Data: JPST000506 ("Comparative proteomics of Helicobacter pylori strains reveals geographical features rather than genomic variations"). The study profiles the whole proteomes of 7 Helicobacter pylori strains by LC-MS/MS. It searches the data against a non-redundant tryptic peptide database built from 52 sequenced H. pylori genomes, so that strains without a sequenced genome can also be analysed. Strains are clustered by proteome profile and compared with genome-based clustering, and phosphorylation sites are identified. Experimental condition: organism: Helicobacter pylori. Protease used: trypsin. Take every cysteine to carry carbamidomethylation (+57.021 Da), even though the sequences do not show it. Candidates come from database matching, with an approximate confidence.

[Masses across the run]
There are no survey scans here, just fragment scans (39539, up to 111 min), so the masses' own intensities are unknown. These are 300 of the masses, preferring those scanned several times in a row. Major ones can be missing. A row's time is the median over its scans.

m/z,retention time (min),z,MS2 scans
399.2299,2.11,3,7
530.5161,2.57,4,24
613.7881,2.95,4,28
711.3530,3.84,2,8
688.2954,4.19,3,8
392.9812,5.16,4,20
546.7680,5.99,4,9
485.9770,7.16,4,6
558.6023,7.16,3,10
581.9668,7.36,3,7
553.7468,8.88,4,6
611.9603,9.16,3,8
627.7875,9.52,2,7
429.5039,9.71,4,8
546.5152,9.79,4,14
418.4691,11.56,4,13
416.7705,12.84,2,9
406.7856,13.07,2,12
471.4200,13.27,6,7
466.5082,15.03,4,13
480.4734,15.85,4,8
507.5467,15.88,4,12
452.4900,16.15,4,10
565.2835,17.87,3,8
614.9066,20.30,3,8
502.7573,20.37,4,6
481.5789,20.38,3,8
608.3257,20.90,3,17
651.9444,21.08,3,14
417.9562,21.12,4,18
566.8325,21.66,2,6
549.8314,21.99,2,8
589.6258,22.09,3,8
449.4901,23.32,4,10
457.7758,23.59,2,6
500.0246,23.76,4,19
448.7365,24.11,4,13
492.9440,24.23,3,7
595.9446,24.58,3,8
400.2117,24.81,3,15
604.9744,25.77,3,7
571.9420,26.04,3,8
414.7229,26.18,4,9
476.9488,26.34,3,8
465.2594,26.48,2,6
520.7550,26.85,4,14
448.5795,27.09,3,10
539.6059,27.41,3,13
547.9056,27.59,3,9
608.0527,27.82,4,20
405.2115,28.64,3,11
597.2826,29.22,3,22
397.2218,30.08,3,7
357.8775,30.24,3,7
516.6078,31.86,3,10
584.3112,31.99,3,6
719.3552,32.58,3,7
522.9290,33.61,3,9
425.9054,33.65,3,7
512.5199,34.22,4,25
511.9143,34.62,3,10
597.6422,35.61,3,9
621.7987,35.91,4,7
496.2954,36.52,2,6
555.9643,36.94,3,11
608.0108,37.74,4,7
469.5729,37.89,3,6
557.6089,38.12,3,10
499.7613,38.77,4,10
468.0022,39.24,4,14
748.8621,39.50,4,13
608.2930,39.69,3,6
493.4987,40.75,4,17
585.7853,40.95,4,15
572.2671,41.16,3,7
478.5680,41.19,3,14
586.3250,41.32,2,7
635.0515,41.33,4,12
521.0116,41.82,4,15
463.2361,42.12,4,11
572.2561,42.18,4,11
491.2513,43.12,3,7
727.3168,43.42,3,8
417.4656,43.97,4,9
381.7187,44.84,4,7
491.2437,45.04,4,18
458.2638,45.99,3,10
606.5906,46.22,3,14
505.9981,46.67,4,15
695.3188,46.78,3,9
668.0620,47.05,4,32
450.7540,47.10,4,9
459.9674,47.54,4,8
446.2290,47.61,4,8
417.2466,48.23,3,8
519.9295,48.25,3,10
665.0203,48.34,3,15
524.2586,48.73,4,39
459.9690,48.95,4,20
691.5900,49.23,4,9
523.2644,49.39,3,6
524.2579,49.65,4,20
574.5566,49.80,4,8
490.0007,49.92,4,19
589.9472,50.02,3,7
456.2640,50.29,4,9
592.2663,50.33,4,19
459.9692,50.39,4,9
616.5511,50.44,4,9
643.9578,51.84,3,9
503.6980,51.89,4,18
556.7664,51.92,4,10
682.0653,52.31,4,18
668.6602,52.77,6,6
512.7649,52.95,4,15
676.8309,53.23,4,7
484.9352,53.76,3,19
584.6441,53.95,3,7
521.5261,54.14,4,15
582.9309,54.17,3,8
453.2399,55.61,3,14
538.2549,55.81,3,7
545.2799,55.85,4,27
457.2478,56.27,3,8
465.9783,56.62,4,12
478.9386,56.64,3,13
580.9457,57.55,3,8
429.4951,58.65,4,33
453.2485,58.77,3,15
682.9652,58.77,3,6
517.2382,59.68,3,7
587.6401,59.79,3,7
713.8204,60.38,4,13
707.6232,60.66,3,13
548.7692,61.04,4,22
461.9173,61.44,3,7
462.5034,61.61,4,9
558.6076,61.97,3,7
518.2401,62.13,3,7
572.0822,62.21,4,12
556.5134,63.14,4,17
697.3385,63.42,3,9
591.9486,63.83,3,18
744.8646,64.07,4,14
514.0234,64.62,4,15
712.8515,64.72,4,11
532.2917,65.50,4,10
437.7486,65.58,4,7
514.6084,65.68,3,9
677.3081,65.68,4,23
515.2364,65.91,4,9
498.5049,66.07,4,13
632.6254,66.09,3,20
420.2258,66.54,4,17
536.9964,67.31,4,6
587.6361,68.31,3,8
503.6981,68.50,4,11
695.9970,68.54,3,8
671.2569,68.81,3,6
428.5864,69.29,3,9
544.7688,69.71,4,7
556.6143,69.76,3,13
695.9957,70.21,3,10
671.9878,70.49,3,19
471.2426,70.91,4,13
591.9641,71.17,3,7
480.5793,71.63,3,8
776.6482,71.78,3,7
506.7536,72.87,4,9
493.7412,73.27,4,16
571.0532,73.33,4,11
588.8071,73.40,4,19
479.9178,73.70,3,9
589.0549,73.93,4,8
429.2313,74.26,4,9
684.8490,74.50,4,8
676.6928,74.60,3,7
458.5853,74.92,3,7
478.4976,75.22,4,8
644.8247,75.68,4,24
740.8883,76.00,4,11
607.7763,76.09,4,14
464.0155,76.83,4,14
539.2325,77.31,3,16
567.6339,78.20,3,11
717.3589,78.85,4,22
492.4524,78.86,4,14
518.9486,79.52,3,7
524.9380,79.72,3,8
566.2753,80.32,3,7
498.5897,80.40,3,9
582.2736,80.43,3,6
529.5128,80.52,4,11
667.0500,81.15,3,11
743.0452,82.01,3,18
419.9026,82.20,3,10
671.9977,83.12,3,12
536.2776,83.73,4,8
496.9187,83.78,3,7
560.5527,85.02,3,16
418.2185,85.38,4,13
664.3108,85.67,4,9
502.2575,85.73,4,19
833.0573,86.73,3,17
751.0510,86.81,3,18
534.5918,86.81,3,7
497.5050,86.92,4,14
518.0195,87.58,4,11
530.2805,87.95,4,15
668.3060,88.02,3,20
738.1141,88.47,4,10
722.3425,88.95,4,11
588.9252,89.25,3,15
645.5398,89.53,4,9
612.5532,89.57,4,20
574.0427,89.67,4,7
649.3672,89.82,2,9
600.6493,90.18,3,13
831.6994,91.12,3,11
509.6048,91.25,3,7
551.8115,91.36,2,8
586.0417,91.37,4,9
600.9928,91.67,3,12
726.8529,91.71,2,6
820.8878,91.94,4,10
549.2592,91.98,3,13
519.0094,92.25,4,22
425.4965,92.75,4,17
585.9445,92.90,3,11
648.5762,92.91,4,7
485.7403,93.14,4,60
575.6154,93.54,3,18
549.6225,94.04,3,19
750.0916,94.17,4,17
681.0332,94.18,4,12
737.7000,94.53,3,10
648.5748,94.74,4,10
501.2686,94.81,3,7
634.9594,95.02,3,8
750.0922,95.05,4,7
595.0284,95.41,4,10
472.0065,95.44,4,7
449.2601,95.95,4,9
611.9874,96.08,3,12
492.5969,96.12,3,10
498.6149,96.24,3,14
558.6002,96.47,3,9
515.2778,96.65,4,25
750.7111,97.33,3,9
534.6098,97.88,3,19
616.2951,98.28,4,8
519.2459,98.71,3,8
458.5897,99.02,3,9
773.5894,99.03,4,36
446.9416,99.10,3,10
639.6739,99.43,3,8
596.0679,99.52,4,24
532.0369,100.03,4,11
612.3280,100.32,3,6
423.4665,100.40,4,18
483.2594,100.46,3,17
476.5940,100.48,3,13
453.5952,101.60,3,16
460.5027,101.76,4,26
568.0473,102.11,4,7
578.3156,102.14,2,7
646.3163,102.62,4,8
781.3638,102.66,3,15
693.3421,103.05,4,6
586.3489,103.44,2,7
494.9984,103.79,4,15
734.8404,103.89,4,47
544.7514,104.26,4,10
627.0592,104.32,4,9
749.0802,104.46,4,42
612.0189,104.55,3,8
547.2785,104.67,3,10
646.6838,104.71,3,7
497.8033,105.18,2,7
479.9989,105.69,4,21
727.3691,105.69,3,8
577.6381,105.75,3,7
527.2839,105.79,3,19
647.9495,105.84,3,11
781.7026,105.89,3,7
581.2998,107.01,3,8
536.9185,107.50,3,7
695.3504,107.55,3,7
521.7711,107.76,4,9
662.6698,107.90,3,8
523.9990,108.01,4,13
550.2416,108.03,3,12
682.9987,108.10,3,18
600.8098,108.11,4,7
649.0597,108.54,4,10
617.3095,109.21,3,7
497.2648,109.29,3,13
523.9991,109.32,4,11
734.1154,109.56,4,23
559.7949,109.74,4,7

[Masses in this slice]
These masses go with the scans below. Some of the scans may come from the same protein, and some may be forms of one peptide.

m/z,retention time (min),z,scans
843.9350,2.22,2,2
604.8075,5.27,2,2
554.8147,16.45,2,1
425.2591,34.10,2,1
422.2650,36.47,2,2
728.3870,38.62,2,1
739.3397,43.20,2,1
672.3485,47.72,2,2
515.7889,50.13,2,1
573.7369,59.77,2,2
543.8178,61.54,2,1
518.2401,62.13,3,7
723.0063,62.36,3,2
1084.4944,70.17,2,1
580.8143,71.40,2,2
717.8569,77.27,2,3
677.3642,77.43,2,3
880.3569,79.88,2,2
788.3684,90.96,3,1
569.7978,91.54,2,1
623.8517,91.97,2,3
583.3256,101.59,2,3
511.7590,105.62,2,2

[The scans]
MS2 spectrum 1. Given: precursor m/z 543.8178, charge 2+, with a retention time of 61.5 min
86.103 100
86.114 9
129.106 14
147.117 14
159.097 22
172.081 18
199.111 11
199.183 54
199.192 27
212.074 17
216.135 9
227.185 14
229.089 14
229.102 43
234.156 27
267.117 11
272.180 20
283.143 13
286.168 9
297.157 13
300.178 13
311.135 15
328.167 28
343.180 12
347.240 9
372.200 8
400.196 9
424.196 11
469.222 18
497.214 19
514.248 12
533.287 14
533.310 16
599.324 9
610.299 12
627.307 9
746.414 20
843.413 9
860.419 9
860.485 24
Peptide candidates:
1. LLNGGVWLSK	very high, 99%
Protein: Epoxyqueuosine reductase QueH (queH, A0AAE7P9N7)
Marked peaks: [(129.106, "y1-H2O"), (147.117, "y1"), (159.097, "imm(W)"), (199.183, "a2"), (216.135, "y2-H2O"), (227.185, "b2"), (229.102, "NGG internal"), (234.156, "y2"), (328.167, "NGGV internal"), (343.180, "GVW internal"), (347.240, "y3"), (533.310, "y4"), (746.414, "y7"), (860.485, "y8")]

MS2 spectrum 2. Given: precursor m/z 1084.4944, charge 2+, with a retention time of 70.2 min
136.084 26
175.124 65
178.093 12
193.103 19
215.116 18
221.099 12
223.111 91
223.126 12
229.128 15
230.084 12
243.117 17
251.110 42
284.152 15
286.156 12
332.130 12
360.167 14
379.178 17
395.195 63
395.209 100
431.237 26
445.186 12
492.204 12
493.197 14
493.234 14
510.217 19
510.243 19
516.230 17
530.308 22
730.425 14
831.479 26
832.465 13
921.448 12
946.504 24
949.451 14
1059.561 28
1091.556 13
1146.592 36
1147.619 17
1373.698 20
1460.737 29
Peptide candidates:
1. SYLGNREEGLYFTGAN(deam)GYR	high, 85%
2. none of these	very low, 15%
Protein: 2-nitropropane dioxygenase (AA973_02810, A0A1A9HAH7)
Marked peaks: [(175.124, "y1"), (223.111, "a2"), (251.110, "b2"), (395.209, "y3"), (493.234, "y4-NH3"), (510.243, "y4"), (516.230, "y9-H2O(2+)"), (949.451, "b8")]

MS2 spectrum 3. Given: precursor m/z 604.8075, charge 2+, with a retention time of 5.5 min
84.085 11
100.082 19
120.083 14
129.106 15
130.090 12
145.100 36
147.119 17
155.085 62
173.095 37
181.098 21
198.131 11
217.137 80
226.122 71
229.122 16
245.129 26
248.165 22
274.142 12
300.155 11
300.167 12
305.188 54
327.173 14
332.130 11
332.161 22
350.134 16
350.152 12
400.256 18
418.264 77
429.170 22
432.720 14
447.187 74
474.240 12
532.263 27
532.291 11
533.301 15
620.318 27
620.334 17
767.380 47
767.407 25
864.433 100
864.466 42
Peptide candidates:
1. ATATPFSDLGTK	very high, 99%
Protein: Outer membrane protein C (F7218_06845, A0A7K1P1U7)
Marked peaks: [(120.083, "imm(F)"), (130.090, "y1-NH3"), (145.100, "a2"), (155.085, "b2-H2O"), (173.095, "b2"), (217.137, "PF-CO internal"), (226.122, "b3-H2O"), (245.129, "PF internal"), (248.165, "y2"), (274.142, "TAT internal"), (305.188, "y3"), (327.173, "b4-H2O"), (332.161, "PFS internal"), (350.134, "FSD internal"), (400.256, "y4-H2O"), (418.264, "y4"), (432.720, "y8(2+)"), (447.187, "PFSD internal"), (474.240, "y9-H2O(2+)"), (533.301, "y5"), (620.318, "y6"), (767.380, "y7"), (864.433, "y8")]

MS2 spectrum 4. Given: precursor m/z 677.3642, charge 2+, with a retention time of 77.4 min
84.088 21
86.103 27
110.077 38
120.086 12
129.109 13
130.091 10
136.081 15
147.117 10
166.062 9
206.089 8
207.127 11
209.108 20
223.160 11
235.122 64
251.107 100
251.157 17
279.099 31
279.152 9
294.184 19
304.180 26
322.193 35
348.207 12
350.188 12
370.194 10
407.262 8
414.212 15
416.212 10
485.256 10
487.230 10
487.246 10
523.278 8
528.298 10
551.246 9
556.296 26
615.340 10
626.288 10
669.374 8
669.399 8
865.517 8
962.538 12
Peptide candidates:
1. DYLPHIHAIFK	very high, 99%
Protein: ADP-glyceromanno-heptose 6-epimerase (rfaD, A0AAE7PIW7)
Marked peaks: [(130.091, "y1-NH3"), (147.117, "y1"), (251.107, "a2"), (279.099, "b2"), (294.184, "y2"), (322.193, "IHA internal"), (348.207, "LPH internal"), (370.194, "b6(2+)"), (407.262, "y3"), (556.296, "PHIHA internal"), (615.340, "y5"), (626.288, "b5"), (865.517, "y7"), (962.538, "y8")]

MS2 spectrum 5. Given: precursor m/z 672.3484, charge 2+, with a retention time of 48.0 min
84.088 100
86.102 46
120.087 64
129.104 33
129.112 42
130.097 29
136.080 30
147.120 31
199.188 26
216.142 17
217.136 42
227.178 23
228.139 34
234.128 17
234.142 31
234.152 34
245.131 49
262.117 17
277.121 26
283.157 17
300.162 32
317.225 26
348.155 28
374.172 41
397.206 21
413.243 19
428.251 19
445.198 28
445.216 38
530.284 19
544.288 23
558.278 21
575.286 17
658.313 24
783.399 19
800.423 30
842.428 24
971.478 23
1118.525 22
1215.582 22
Peptide candidates:
1. KPFEALNFYSK	very high, 99%
Protein: 2-nitropropane dioxygenase (AA973_02810, A0A1A9HAH7)
Marked peaks: [(129.104, "y1-H2O"), (234.142, "y2"), (348.155, "FEA internal"), (374.172, "PFE internal"), (397.206, "y3"), (445.198, "PFEA internal"), (658.313, "y5"), (783.399, "b7-NH3"), (800.423, "b7"), (842.428, "y7"), (971.478, "y8"), (1118.525, "y9"), (1215.582, "y10")]

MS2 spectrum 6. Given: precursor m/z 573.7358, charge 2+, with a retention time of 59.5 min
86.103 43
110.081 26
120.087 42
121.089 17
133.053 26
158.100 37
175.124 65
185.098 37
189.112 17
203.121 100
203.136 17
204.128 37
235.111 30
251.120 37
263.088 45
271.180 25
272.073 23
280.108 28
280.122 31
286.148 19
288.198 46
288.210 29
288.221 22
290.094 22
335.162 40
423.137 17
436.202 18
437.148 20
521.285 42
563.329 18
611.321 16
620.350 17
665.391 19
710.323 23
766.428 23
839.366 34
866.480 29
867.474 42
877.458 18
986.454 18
Peptide candidates:
1. CFECFDLR	very high, 99%
Protein: Epoxyqueuosine reductase QueH (queH, A0AAE7P9N7)
Marked peaks: [(175.124, "y1"), (271.180, "y2-NH3"), (280.108, "a2"), (288.198, "y2"), (290.094, "b2-H2O"), (423.137, "CFD internal"), (437.148, "b3"), (710.323, "y5"), (839.366, "y6"), (986.454, "y7")]

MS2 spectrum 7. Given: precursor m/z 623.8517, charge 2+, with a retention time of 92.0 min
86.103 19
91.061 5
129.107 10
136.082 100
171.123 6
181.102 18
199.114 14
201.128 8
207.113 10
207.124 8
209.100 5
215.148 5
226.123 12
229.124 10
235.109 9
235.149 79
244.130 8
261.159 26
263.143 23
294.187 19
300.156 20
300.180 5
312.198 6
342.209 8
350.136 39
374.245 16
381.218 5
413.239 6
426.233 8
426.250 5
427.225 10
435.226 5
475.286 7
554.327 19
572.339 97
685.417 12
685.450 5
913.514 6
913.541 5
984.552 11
Peptide candidates:
1. VYADLLPTLNK	very high, 99%
Protein: 2-nitropropane dioxygenase (AA973_02810, A0A1A9HAH7)
Marked peaks: [(207.113, "YA-CO internal"), (235.109, "YA internal"), (235.149, "a2"), (244.130, "y2-NH3"), (261.159, "y2"), (263.143, "b2"), (300.156, "ADL internal"), (342.209, "DLL internal"), (350.136, "YAD internal"), (374.245, "y3"), (413.239, "ADLL internal"), (426.233, "PTLN internal"), (475.286, "y4"), (554.327, "y5-H2O"), (572.339, "y5"), (685.417, "y6"), (913.541, "y8"), (984.552, "y9")]

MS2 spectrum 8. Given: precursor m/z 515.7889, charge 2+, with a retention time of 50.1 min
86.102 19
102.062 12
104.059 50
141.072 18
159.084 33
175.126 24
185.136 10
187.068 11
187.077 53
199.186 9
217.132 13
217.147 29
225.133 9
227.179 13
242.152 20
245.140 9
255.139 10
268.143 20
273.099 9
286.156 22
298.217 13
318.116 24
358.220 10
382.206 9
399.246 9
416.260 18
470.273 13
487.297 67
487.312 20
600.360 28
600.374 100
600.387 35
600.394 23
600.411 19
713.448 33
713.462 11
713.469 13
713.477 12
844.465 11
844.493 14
Peptide candidates:
1. GEMLLALQR	very high, 99%
Protein: Phosphoserine phosphatase (AM496_06730, A0ABD4B4J6)
Marked peaks: [(175.126, "y1"), (187.068, "b2"), (286.156, "y2-NH3"), (298.217, "LLA internal"), (318.116, "b3"), (358.220, "MLL internal"), (399.246, "y3-NH3"), (416.260, "y3"), (470.273, "y4-NH3"), (487.297, "y4"), (600.387, "y5"), (713.469, "y6"), (844.493, "y7")]

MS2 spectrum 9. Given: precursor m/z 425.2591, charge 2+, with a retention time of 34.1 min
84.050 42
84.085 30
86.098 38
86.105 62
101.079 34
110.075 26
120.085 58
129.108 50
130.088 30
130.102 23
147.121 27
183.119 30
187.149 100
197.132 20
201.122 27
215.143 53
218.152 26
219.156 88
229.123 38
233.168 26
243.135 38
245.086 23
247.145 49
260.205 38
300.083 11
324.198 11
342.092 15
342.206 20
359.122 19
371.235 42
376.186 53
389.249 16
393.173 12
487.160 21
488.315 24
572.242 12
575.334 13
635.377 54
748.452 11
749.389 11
Peptide candidates:
1. TLFVEIK	very high, 99%
Protein: Epoxyqueuosine reductase QueH (queH, A0AAE7P9N7)
Marked peaks: [(86.098, "imm(L/I)"), (120.085, "imm(F)"), (130.088, "y1-NH3"), (147.121, "y1"), (187.149, "a2"), (197.132, "b2-H2O"), (215.143, "b2"), (260.205, "y2"), (324.198, "VEI-H2O internal"), (342.206, "VEI internal"), (371.235, "y3-H2O"), (389.249, "y3"), (488.315, "y4"), (635.377, "y5"), (748.452, "y6")]

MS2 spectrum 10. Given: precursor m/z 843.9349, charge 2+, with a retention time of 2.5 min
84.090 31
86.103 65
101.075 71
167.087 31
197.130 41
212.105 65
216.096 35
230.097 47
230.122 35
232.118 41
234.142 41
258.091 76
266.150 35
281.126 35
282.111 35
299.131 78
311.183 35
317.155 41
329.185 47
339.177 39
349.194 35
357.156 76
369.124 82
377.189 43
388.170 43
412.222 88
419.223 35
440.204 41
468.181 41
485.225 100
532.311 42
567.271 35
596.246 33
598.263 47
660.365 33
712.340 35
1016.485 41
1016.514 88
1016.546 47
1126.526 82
Peptide candidates:
1. LSQTIQPCVQLNASK	high, 90%
Protein: Alginate lyase family protein (RGC63_02975, A0AAW9KGW3)
Marked peaks: [(234.142, "y2"), (329.185, "b3"), (357.156, "PCV internal"), (412.222, "b4-H2O"), (419.223, "y4"), (532.311, "y5"), (660.365, "y6"), (712.340, "PCVQLN internal"), (1016.514, "y9")]

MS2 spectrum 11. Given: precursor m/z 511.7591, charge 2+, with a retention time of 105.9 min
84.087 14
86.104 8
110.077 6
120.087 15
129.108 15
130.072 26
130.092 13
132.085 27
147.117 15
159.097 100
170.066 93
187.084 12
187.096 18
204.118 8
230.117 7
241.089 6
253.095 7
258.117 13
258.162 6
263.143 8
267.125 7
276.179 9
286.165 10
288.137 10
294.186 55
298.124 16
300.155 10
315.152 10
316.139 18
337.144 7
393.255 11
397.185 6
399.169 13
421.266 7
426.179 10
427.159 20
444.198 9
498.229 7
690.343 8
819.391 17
Peptide candidates:
1. WQEWVFK	very high, 98%
Protein: Alginate lyase family protein (RGC63_02975, A0AAW9KGW3)
Marked peaks: [(129.108, "y1-H2O"), (130.092, "y1-NH3"), (147.117, "y1"), (159.097, "a1"), (276.179, "y2-H2O"), (294.186, "y2"), (298.124, "b2-NH3"), (315.152, "b2"), (393.255, "y3"), (426.179, "b3-H2O"), (427.159, "b3-NH3"), (444.198, "b3")]

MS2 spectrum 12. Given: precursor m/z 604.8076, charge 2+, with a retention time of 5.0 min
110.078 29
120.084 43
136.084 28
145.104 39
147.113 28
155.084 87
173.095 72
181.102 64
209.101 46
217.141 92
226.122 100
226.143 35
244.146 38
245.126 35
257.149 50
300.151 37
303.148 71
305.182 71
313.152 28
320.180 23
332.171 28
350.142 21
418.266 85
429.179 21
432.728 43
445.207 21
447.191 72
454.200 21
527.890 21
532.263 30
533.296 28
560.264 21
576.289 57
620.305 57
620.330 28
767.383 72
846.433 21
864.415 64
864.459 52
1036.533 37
The same precursor as scan 3. Recurring here: scan 3's b2, y3, y4, y5, y6, y7 and y8(2+).
Peptide candidates:
1. ATATPFSDLGTK	very high, 99%
Protein: Outer membrane protein C (F7218_06845, A0A7K1P1U7)
Marked peaks: [(120.084, "imm(F)"), (147.113, "y1"), (155.084, "b2-H2O"), (173.095, "b2"), (226.122, "b3-H2O"), (245.126, "PF internal"), (305.182, "y3"), (350.142, "FSD internal"), (418.266, "y4"), (432.728, "y8(2+)"), (447.191, "PFSD internal"), (533.296, "y5"), (620.330, "y6"), (767.383, "y7"), (846.433, "y8-H2O"), (864.459, "y8"), (1036.533, "y10")]

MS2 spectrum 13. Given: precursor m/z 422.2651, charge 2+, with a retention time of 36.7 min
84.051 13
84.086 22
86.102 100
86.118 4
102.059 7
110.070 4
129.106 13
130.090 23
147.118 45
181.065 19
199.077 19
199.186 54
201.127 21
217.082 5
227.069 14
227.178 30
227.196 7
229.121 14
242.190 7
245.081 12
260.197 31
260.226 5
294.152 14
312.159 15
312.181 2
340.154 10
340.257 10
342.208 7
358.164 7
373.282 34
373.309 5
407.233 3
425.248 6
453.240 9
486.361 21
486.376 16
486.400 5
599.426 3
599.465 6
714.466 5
Peptide candidates:
1. EDILLIK	very high, 99%
Protein: 2-nitropropane dioxygenase (AA973_02810, A0A1A9HAH7)
Marked peaks: [(102.059, "a1"), (129.106, "y1-H2O"), (130.090, "y1-NH3"), (147.118, "y1"), (217.082, "a2"), (227.069, "b2-H2O"), (242.190, "y2-H2O"), (245.081, "b2"), (260.197, "y2"), (340.154, "b3-H2O"), (340.257, "ILL internal"), (342.208, "DIL internal"), (358.164, "b3"), (373.282, "y3"), (453.240, "b4-H2O"), (486.361, "y4"), (599.465, "y5"), (714.466, "y6")]

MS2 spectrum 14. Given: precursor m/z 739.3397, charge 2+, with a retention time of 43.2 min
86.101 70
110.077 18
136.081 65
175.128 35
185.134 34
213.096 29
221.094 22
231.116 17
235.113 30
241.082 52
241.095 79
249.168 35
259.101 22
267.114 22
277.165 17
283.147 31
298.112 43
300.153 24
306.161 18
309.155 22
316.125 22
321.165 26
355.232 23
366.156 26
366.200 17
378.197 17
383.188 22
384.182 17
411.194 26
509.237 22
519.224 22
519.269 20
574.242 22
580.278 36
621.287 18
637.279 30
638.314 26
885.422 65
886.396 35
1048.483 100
Peptide candidates:
1. EEGLYFTGANGYR isolated at M+1	very high, 99%
Protein: 2-nitropropane dioxygenase (AA973_02810, A0A1A9HAH7)
Marked peaks: [(241.082, "b2-H2O"), (259.101, "b2"), (298.112, "b3-H2O"), (300.153, "EGL internal"), (316.125, "b3"), (321.165, "y2-NH3"), (411.194, "b4-H2O"), (509.237, "y4"), (574.242, "b5-H2O"), (580.278, "y5"), (885.422, "y8"), (1048.483, "y9")]

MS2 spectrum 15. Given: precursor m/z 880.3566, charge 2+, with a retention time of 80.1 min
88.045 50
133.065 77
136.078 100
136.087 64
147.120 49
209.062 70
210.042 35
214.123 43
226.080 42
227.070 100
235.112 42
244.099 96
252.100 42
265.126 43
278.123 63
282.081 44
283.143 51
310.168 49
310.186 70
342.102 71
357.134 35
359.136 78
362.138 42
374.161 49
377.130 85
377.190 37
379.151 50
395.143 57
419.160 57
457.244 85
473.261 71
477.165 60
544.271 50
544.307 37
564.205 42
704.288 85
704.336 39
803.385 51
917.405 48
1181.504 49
Peptide candidates:
1. DQDGYTYNVCSFYK	very high, 99%
Protein: Outer membrane protein C (F7218_06845, A0A7K1P1U7)
Marked peaks: [(136.078, "imm(Y)"), (226.080, "b2-H2O"), (227.070, "b2-NH3"), (244.099, "b2"), (310.168, "y2"), (342.102, "b3-NH3"), (379.151, "TYN internal"), (457.244, "y3"), (544.271, "y4"), (704.288, "y5"), (803.385, "y6"), (917.405, "y7"), (1181.504, "y9")]

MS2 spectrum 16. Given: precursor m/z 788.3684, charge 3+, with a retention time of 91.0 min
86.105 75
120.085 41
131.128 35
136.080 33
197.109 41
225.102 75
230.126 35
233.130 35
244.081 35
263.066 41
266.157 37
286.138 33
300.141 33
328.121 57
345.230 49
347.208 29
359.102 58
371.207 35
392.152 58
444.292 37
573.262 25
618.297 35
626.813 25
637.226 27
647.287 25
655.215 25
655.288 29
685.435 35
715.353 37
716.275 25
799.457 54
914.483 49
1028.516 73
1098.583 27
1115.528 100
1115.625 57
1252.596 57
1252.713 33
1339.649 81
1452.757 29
Peptide candidates:
1. LCM(ox)DEFVLSHSNDNIQVGLR	high, 90%
Protein: ADP-glyceromanno-heptose 6-epimerase (rfaD, A0AAE7PIW7)
Marked peaks: [(345.230, "y3"), (444.292, "y4"), (618.297, "y11-NH3(2+)"), (626.813, "y11(2+)"), (685.435, "y6"), (716.275, "b12-H2O(2+)"), (799.457, "y7"), (914.483, "y8"), (1028.516, "y9"), (1098.583, "y10-NH3"), (1115.528, "y10"), (1252.596, "y11"), (1339.649, "y12"), (1452.757, "y13")]

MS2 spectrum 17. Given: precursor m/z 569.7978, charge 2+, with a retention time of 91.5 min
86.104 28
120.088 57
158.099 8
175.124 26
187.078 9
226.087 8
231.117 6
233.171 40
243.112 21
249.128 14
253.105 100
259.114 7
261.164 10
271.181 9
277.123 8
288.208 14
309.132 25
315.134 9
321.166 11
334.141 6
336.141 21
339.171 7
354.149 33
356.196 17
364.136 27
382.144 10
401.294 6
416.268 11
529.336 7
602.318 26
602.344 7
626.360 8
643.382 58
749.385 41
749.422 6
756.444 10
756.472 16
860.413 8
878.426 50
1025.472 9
Peptide candidates:
1. LFEFGEQLR	very high, 99%
Protein: ADP-glyceromanno-heptose 6-epimerase (rfaD, A0AAE7PIW7)
Marked peaks: [(175.124, "y1"), (233.171, "a2"), (261.164, "b2"), (271.181, "y2-NH3"), (288.208, "y2"), (315.134, "GEQ internal"), (334.141, "EFG internal"), (416.268, "y3"), (602.318, "y5"), (749.385, "y6"), (860.413, "y7-H2O"), (878.426, "y7"), (1025.472, "y8")]

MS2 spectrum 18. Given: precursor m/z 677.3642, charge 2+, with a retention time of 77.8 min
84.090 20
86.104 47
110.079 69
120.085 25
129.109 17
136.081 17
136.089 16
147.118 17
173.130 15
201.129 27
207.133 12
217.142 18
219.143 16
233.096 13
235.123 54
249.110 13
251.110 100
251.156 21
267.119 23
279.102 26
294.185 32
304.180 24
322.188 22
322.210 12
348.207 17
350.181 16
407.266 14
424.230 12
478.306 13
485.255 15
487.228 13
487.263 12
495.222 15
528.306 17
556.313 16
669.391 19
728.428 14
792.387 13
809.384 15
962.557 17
The same precursor as scan 4 and at about the same time. Shared peaks include scan 4's b2, y1, y2, y3 and y8.
Peptide candidates:
1. DYLPHIHAIFK	very high, 99%
Protein: ADP-glyceromanno-heptose 6-epimerase (rfaD, A0AAE7PIW7)
Marked peaks: [(147.118, "y1"), (251.110, "a2"), (279.102, "b2"), (294.185, "y2"), (322.188, "IHA internal"), (348.207, "LPH internal"), (407.266, "y3"), (478.306, "y4"), (669.391, "PHIHAI internal"), (728.428, "y6"), (962.557, "y8")]

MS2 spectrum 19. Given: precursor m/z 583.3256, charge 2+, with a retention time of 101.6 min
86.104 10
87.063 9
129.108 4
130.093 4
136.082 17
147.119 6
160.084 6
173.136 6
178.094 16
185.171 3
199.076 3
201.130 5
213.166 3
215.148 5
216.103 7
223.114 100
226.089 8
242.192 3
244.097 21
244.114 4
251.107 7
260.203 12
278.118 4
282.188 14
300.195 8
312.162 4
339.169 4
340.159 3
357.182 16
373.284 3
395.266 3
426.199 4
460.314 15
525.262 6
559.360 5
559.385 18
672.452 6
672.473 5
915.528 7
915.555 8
Peptide candidates:
1. SYNEIVSILK	very high, 99%
Protein: ADP-glyceromanno-heptose 6-epimerase (rfaD, A0AAE7PIW7)
Marked peaks: [(213.166, "IV internal"), (216.103, "NE-CO internal"), (223.114, "a2"), (226.089, "NE-H2O internal"), (242.192, "y2-H2O"), (244.097, "NE internal"), (251.107, "b2"), (260.203, "y2"), (278.118, "YN internal"), (282.188, "IVS-H2O internal"), (300.195, "IVS internal"), (339.169, "NEI-H2O internal"), (357.182, "NEI internal"), (373.284, "y3"), (460.314, "y4"), (559.385, "y5"), (672.473, "y6"), (915.555, "y8")]

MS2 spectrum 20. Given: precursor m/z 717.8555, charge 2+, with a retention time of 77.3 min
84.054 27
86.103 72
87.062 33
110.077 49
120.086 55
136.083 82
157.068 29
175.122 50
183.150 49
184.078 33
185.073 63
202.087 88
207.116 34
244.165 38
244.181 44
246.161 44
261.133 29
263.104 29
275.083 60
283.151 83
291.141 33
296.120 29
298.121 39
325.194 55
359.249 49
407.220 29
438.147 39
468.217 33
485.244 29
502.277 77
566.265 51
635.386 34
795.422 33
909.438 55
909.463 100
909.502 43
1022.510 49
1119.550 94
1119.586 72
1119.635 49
Peptide candidates:
1. NSNPLNCYILAR	very high, 99%
Protein: Epoxyqueuosine reductase QueH (queH, A0AAE7P9N7)
Marked peaks: [(175.122, "y1"), (184.078, "b2-H2O"), (202.087, "b2"), (246.161, "y2"), (298.121, "b3-H2O"), (325.194, "NPL internal"), (359.249, "y3"), (438.147, "NCY internal"), (635.386, "y5"), (795.422, "y6"), (909.463, "y7"), (1022.510, "y8"), (1119.586, "y9")]

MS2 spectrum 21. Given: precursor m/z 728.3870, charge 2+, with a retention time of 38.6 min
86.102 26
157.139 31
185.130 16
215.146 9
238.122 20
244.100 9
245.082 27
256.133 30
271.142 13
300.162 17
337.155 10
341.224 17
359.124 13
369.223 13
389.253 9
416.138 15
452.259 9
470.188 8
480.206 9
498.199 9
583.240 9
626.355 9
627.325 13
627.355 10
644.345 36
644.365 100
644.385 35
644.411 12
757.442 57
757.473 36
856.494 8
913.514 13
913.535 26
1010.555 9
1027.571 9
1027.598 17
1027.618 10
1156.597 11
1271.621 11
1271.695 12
Peptide candidates:
1. AIDENGVIPSAITR	very high, 99%
Protein: Alginate lyase family protein (RGC63_02975, A0AAW9KGW3)
Marked peaks: [(157.139, "a2"), (185.130, "b2"), (238.122, "PSA-H2O internal"), (256.133, "PSA internal"), (271.142, "NGV internal"), (300.162, "b3"), (359.124, "DEN internal"), (389.253, "y3"), (416.138, "DENG internal"), (583.240, "b6-NH3"), (626.355, "y6-H2O"), (627.325, "y12-H2O(2+)"), (627.355, "y6-NH3"), (644.365, "y6"), (757.442, "y7"), (856.494, "y8"), (913.535, "y9"), (1010.555, "y10-NH3"), (1027.598, "y10"), (1156.597, "y11"), (1271.695, "y12")]

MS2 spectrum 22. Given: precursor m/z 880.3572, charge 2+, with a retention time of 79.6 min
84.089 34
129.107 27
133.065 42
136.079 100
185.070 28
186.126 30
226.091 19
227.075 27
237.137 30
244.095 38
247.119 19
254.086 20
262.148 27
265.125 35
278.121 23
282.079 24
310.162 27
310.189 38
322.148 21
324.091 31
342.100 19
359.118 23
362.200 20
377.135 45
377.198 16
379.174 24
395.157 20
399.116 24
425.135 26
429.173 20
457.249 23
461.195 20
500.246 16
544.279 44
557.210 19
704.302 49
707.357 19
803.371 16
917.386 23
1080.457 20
The same precursor as scan 15. Shared peaks include scan 15's b2, y3, y4, y5, y6 and y7.
Peptide candidates:
1. DQDGYTYNVCSFYK	very high, 99%
Protein: Outer membrane protein C (F7218_06845, A0A7K1P1U7)
Marked peaks: [(226.091, "b2-H2O"), (227.075, "b2-NH3"), (244.095, "b2"), (310.189, "y2"), (342.100, "b3-NH3"), (359.118, "b3"), (399.116, "b4-NH3"), (457.249, "y3"), (544.279, "y4"), (704.302, "y5"), (803.371, "y6"), (917.386, "y7"), (1080.457, "y8")]

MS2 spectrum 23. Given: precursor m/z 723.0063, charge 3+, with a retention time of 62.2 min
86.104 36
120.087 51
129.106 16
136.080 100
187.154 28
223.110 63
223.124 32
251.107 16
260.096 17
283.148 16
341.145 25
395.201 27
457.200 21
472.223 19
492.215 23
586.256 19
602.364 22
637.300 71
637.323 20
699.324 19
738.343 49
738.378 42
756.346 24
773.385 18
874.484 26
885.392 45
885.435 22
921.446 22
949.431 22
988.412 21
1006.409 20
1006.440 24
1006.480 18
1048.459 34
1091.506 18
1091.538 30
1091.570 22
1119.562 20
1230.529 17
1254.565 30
Against scan 2, the neutral mass is about 0.98 Da lighter. The peaks in common include that scan's b2, b8 and y3.
Peptide candidates:
1. SYLGNREEGLYFTGANGYR	high, 90%
Protein: 2-nitropropane dioxygenase (AA973_02810, A0A1A9HAH7)
Marked peaks: [(223.110, "a2"), (251.107, "b2"), (395.201, "y3"), (492.215, "y4-NH3"), (637.300, "y6"), (738.343, "y7"), (885.435, "y8"), (921.446, "a8"), (949.431, "b8"), (988.412, "b9-H2O"), (1006.440, "b9"), (1048.459, "y9"), (1091.538, "a10"), (1119.562, "b10")]

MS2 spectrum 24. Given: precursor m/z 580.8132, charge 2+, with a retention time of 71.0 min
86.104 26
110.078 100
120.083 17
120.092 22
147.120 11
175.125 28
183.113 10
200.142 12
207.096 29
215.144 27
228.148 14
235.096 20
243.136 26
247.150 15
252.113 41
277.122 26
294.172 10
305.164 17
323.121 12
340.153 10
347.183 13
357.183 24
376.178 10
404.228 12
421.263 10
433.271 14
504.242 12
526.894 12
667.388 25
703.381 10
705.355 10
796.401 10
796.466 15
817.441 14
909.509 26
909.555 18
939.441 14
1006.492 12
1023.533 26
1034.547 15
Peptide candidates:
1. HNLEFVVFR	very high, 99%
Protein: Epoxyqueuosine reductase QueH (queH, A0AAE7P9N7)
Marked peaks: [(120.083, "imm(F)"), (175.125, "y1"), (252.113, "b2"), (305.164, "y2-NH3"), (347.183, "b3-H2O"), (357.183, "NLE internal"), (404.228, "y3-NH3"), (421.263, "y3"), (667.388, "y5"), (796.466, "y6"), (909.509, "y7"), (1023.533, "y8")]

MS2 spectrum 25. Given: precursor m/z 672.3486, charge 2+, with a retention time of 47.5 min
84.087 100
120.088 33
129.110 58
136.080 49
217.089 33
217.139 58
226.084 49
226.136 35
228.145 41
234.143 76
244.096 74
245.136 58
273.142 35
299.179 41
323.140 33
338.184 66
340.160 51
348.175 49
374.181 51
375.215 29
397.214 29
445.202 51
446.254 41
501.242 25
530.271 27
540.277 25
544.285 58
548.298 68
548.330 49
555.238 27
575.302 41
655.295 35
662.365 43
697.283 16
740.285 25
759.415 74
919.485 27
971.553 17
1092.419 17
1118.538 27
Same precursor as scan 5. Recurring here: scan 5's y2, y3 and y9.
Peptide candidates:
1. KPFEALNFYSK	high, 90%
Protein: 2-nitropropane dioxygenase (AA973_02810, A0A1A9HAH7)
Marked peaks: [(234.143, "y2"), (397.214, "y3"), (544.285, "y4"), (1118.538, "y9")]

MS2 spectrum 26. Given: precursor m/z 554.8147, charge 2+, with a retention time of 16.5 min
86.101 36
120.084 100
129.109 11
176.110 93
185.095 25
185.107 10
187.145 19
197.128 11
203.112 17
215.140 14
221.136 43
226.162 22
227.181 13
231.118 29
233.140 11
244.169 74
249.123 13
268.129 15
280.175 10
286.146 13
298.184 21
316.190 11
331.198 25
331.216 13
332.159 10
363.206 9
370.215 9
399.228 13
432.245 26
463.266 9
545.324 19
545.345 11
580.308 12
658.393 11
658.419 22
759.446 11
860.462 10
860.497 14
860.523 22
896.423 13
Peptide candidates:
1. FTTTLLTSPK	very high, 99%
Protein: Epoxyqueuosine reductase QueH (queH, A0AAE7P9N7)
Marked peaks: [(120.084, "a1"), (185.095, "SP internal"), (187.145, "TL-CO internal"), (197.128, "TL-H2O internal"), (215.140, "TL internal"), (221.136, "a2"), (231.118, "b2-H2O"), (244.169, "y2"), (249.123, "b2"), (316.190, "TTL internal"), (331.198, "y3"), (332.159, "b3-H2O"), (399.228, "LTSP internal"), (432.245, "y4"), (545.324, "y5"), (658.419, "y6"), (759.446, "y7"), (860.497, "y8")]

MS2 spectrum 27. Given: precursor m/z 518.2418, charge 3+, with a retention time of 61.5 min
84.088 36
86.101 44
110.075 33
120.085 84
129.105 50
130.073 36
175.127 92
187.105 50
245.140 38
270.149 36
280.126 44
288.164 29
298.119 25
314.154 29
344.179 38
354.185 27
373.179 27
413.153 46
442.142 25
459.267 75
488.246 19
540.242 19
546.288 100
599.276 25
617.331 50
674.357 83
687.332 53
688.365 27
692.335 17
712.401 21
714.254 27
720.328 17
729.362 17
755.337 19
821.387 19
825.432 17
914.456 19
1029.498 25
Peptide candidates: unassigned

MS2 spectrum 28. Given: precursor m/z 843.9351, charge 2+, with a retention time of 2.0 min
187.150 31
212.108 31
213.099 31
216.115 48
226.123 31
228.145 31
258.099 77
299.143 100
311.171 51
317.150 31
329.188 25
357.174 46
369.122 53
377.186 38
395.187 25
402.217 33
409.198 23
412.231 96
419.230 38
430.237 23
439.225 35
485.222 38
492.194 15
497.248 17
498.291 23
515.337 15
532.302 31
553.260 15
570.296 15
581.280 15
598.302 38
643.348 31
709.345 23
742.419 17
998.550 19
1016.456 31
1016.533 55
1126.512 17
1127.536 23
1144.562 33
Same precursor as scan 10. Recurring here: scan 10's b3, y4, y5 and y9.
Peptide candidates:
1. LSQTIQPCVQLNASK	high, 90%
Protein: Alginate lyase family protein (RGC63_02975, A0AAW9KGW3)
Marked peaks: [(299.143, "SQT-H2O internal"), (311.171, "b3-H2O"), (317.150, "SQT internal"), (329.188, "b3"), (412.231, "b4-H2O"), (419.230, "y4"), (430.237, "b4"), (485.222, "QPCV internal"), (532.302, "y5"), (598.302, "PCVQL internal"), (643.348, "y6-NH3"), (742.419, "y7-NH3"), (998.550, "y9-H2O"), (1016.533, "y9"), (1127.536, "y10-NH3"), (1144.562, "y10")]

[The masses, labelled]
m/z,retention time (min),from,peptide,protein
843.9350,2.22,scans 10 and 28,LSQTIQPCVQLNASK,Alginate lyase family protein (A0AAW9KGW3)
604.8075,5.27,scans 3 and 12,ATATPFSDLGTK,Outer membrane protein C (A0A7K1P1U7)
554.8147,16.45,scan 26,FTTTLLTSPK,queH
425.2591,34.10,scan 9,TLFVEIK,queH
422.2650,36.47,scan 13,EDILLIK,2-nitropropane dioxygenase (A0A1A9HAH7)
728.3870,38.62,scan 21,AIDENGVIPSAITR,Alginate lyase family protein (A0AAW9KGW3)
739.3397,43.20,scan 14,EEGLYFTGANGYR isolated at M+1,2-nitropropane dioxygenase (A0A1A9HAH7)
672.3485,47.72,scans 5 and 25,KPFEALNFYSK,2-nitropropane dioxygenase (A0A1A9HAH7)
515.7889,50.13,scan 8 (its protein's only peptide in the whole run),GEMLLALQR,Phosphoserine phosphatase (A0ABD4B4J6) (rests on one peptide)
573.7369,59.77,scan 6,CFECFDLR,queH
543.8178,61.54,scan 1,LLNGGVWLSK,queH
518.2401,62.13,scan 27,unknown,-
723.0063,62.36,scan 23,SYLGNREEGLYFTGANGYR,2-nitropropane dioxygenase (A0A1A9HAH7)
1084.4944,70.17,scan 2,SYLGNREEGLYFTGAN(deam)GYR,2-nitropropane dioxygenase (A0A1A9HAH7)
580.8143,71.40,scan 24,HNLEFVVFR,queH
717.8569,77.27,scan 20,NSNPLNCYILAR,queH
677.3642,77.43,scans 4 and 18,DYLPHIHAIFK,rfaD
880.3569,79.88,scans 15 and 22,DQDGYTYNVCSFYK,Outer membrane protein C (A0A7K1P1U7)
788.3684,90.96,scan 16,LCM(ox)DEFVLSHSNDNIQVGLR,rfaD
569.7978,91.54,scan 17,LFEFGEQLR,rfaD
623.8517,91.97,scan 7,VYADLLPTLNK,2-nitropropane dioxygenase (A0A1A9HAH7)
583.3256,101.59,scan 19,SYNEIVSILK,rfaD
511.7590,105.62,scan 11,WQEWVFK,Alginate lyase family protein (A0AAW9KGW3)

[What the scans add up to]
- Scans 1, 6, 9, 20, 24 and 26: 6 peptides of Epoxyqueuosine reductase QueH (queH, A0AAE7P9N7). These scans cover residues 87-94, 110-119, 136-144, 239-260 and 350-356 of its 368 residues.
- Scans 2, 5, 7, 13, 14, 23 and 25: 5 peptides of 2-nitropropane dioxygenase (AA973_02810, A0A1A9HAH7). These scans cover residues 67-77, 255-272 and 328-346 of its 363 residues.
- Scans 3, 12, 15 and 22: 2 peptides of Outer membrane protein C (F7218_06845, A0A7K1P1U7). These scans cover residues 200-211 and 438-451 of its 706 residues.
- Scans 4, 16, 17, 18 and 19: 4 peptides of ADP-glyceromanno-heptose 6-epimerase (rfaD, A0AAE7PIW7). These scans cover residues 166-185, 219-227, 260-269 and 316-326 of its 330 residues.
- Scans 10, 11, 21 and 28: 3 peptides of Alginate lyase family protein (RGC63_02975, A0AAW9KGW3). These scans cover residues 45-59 and 195-215 of its 331 residues.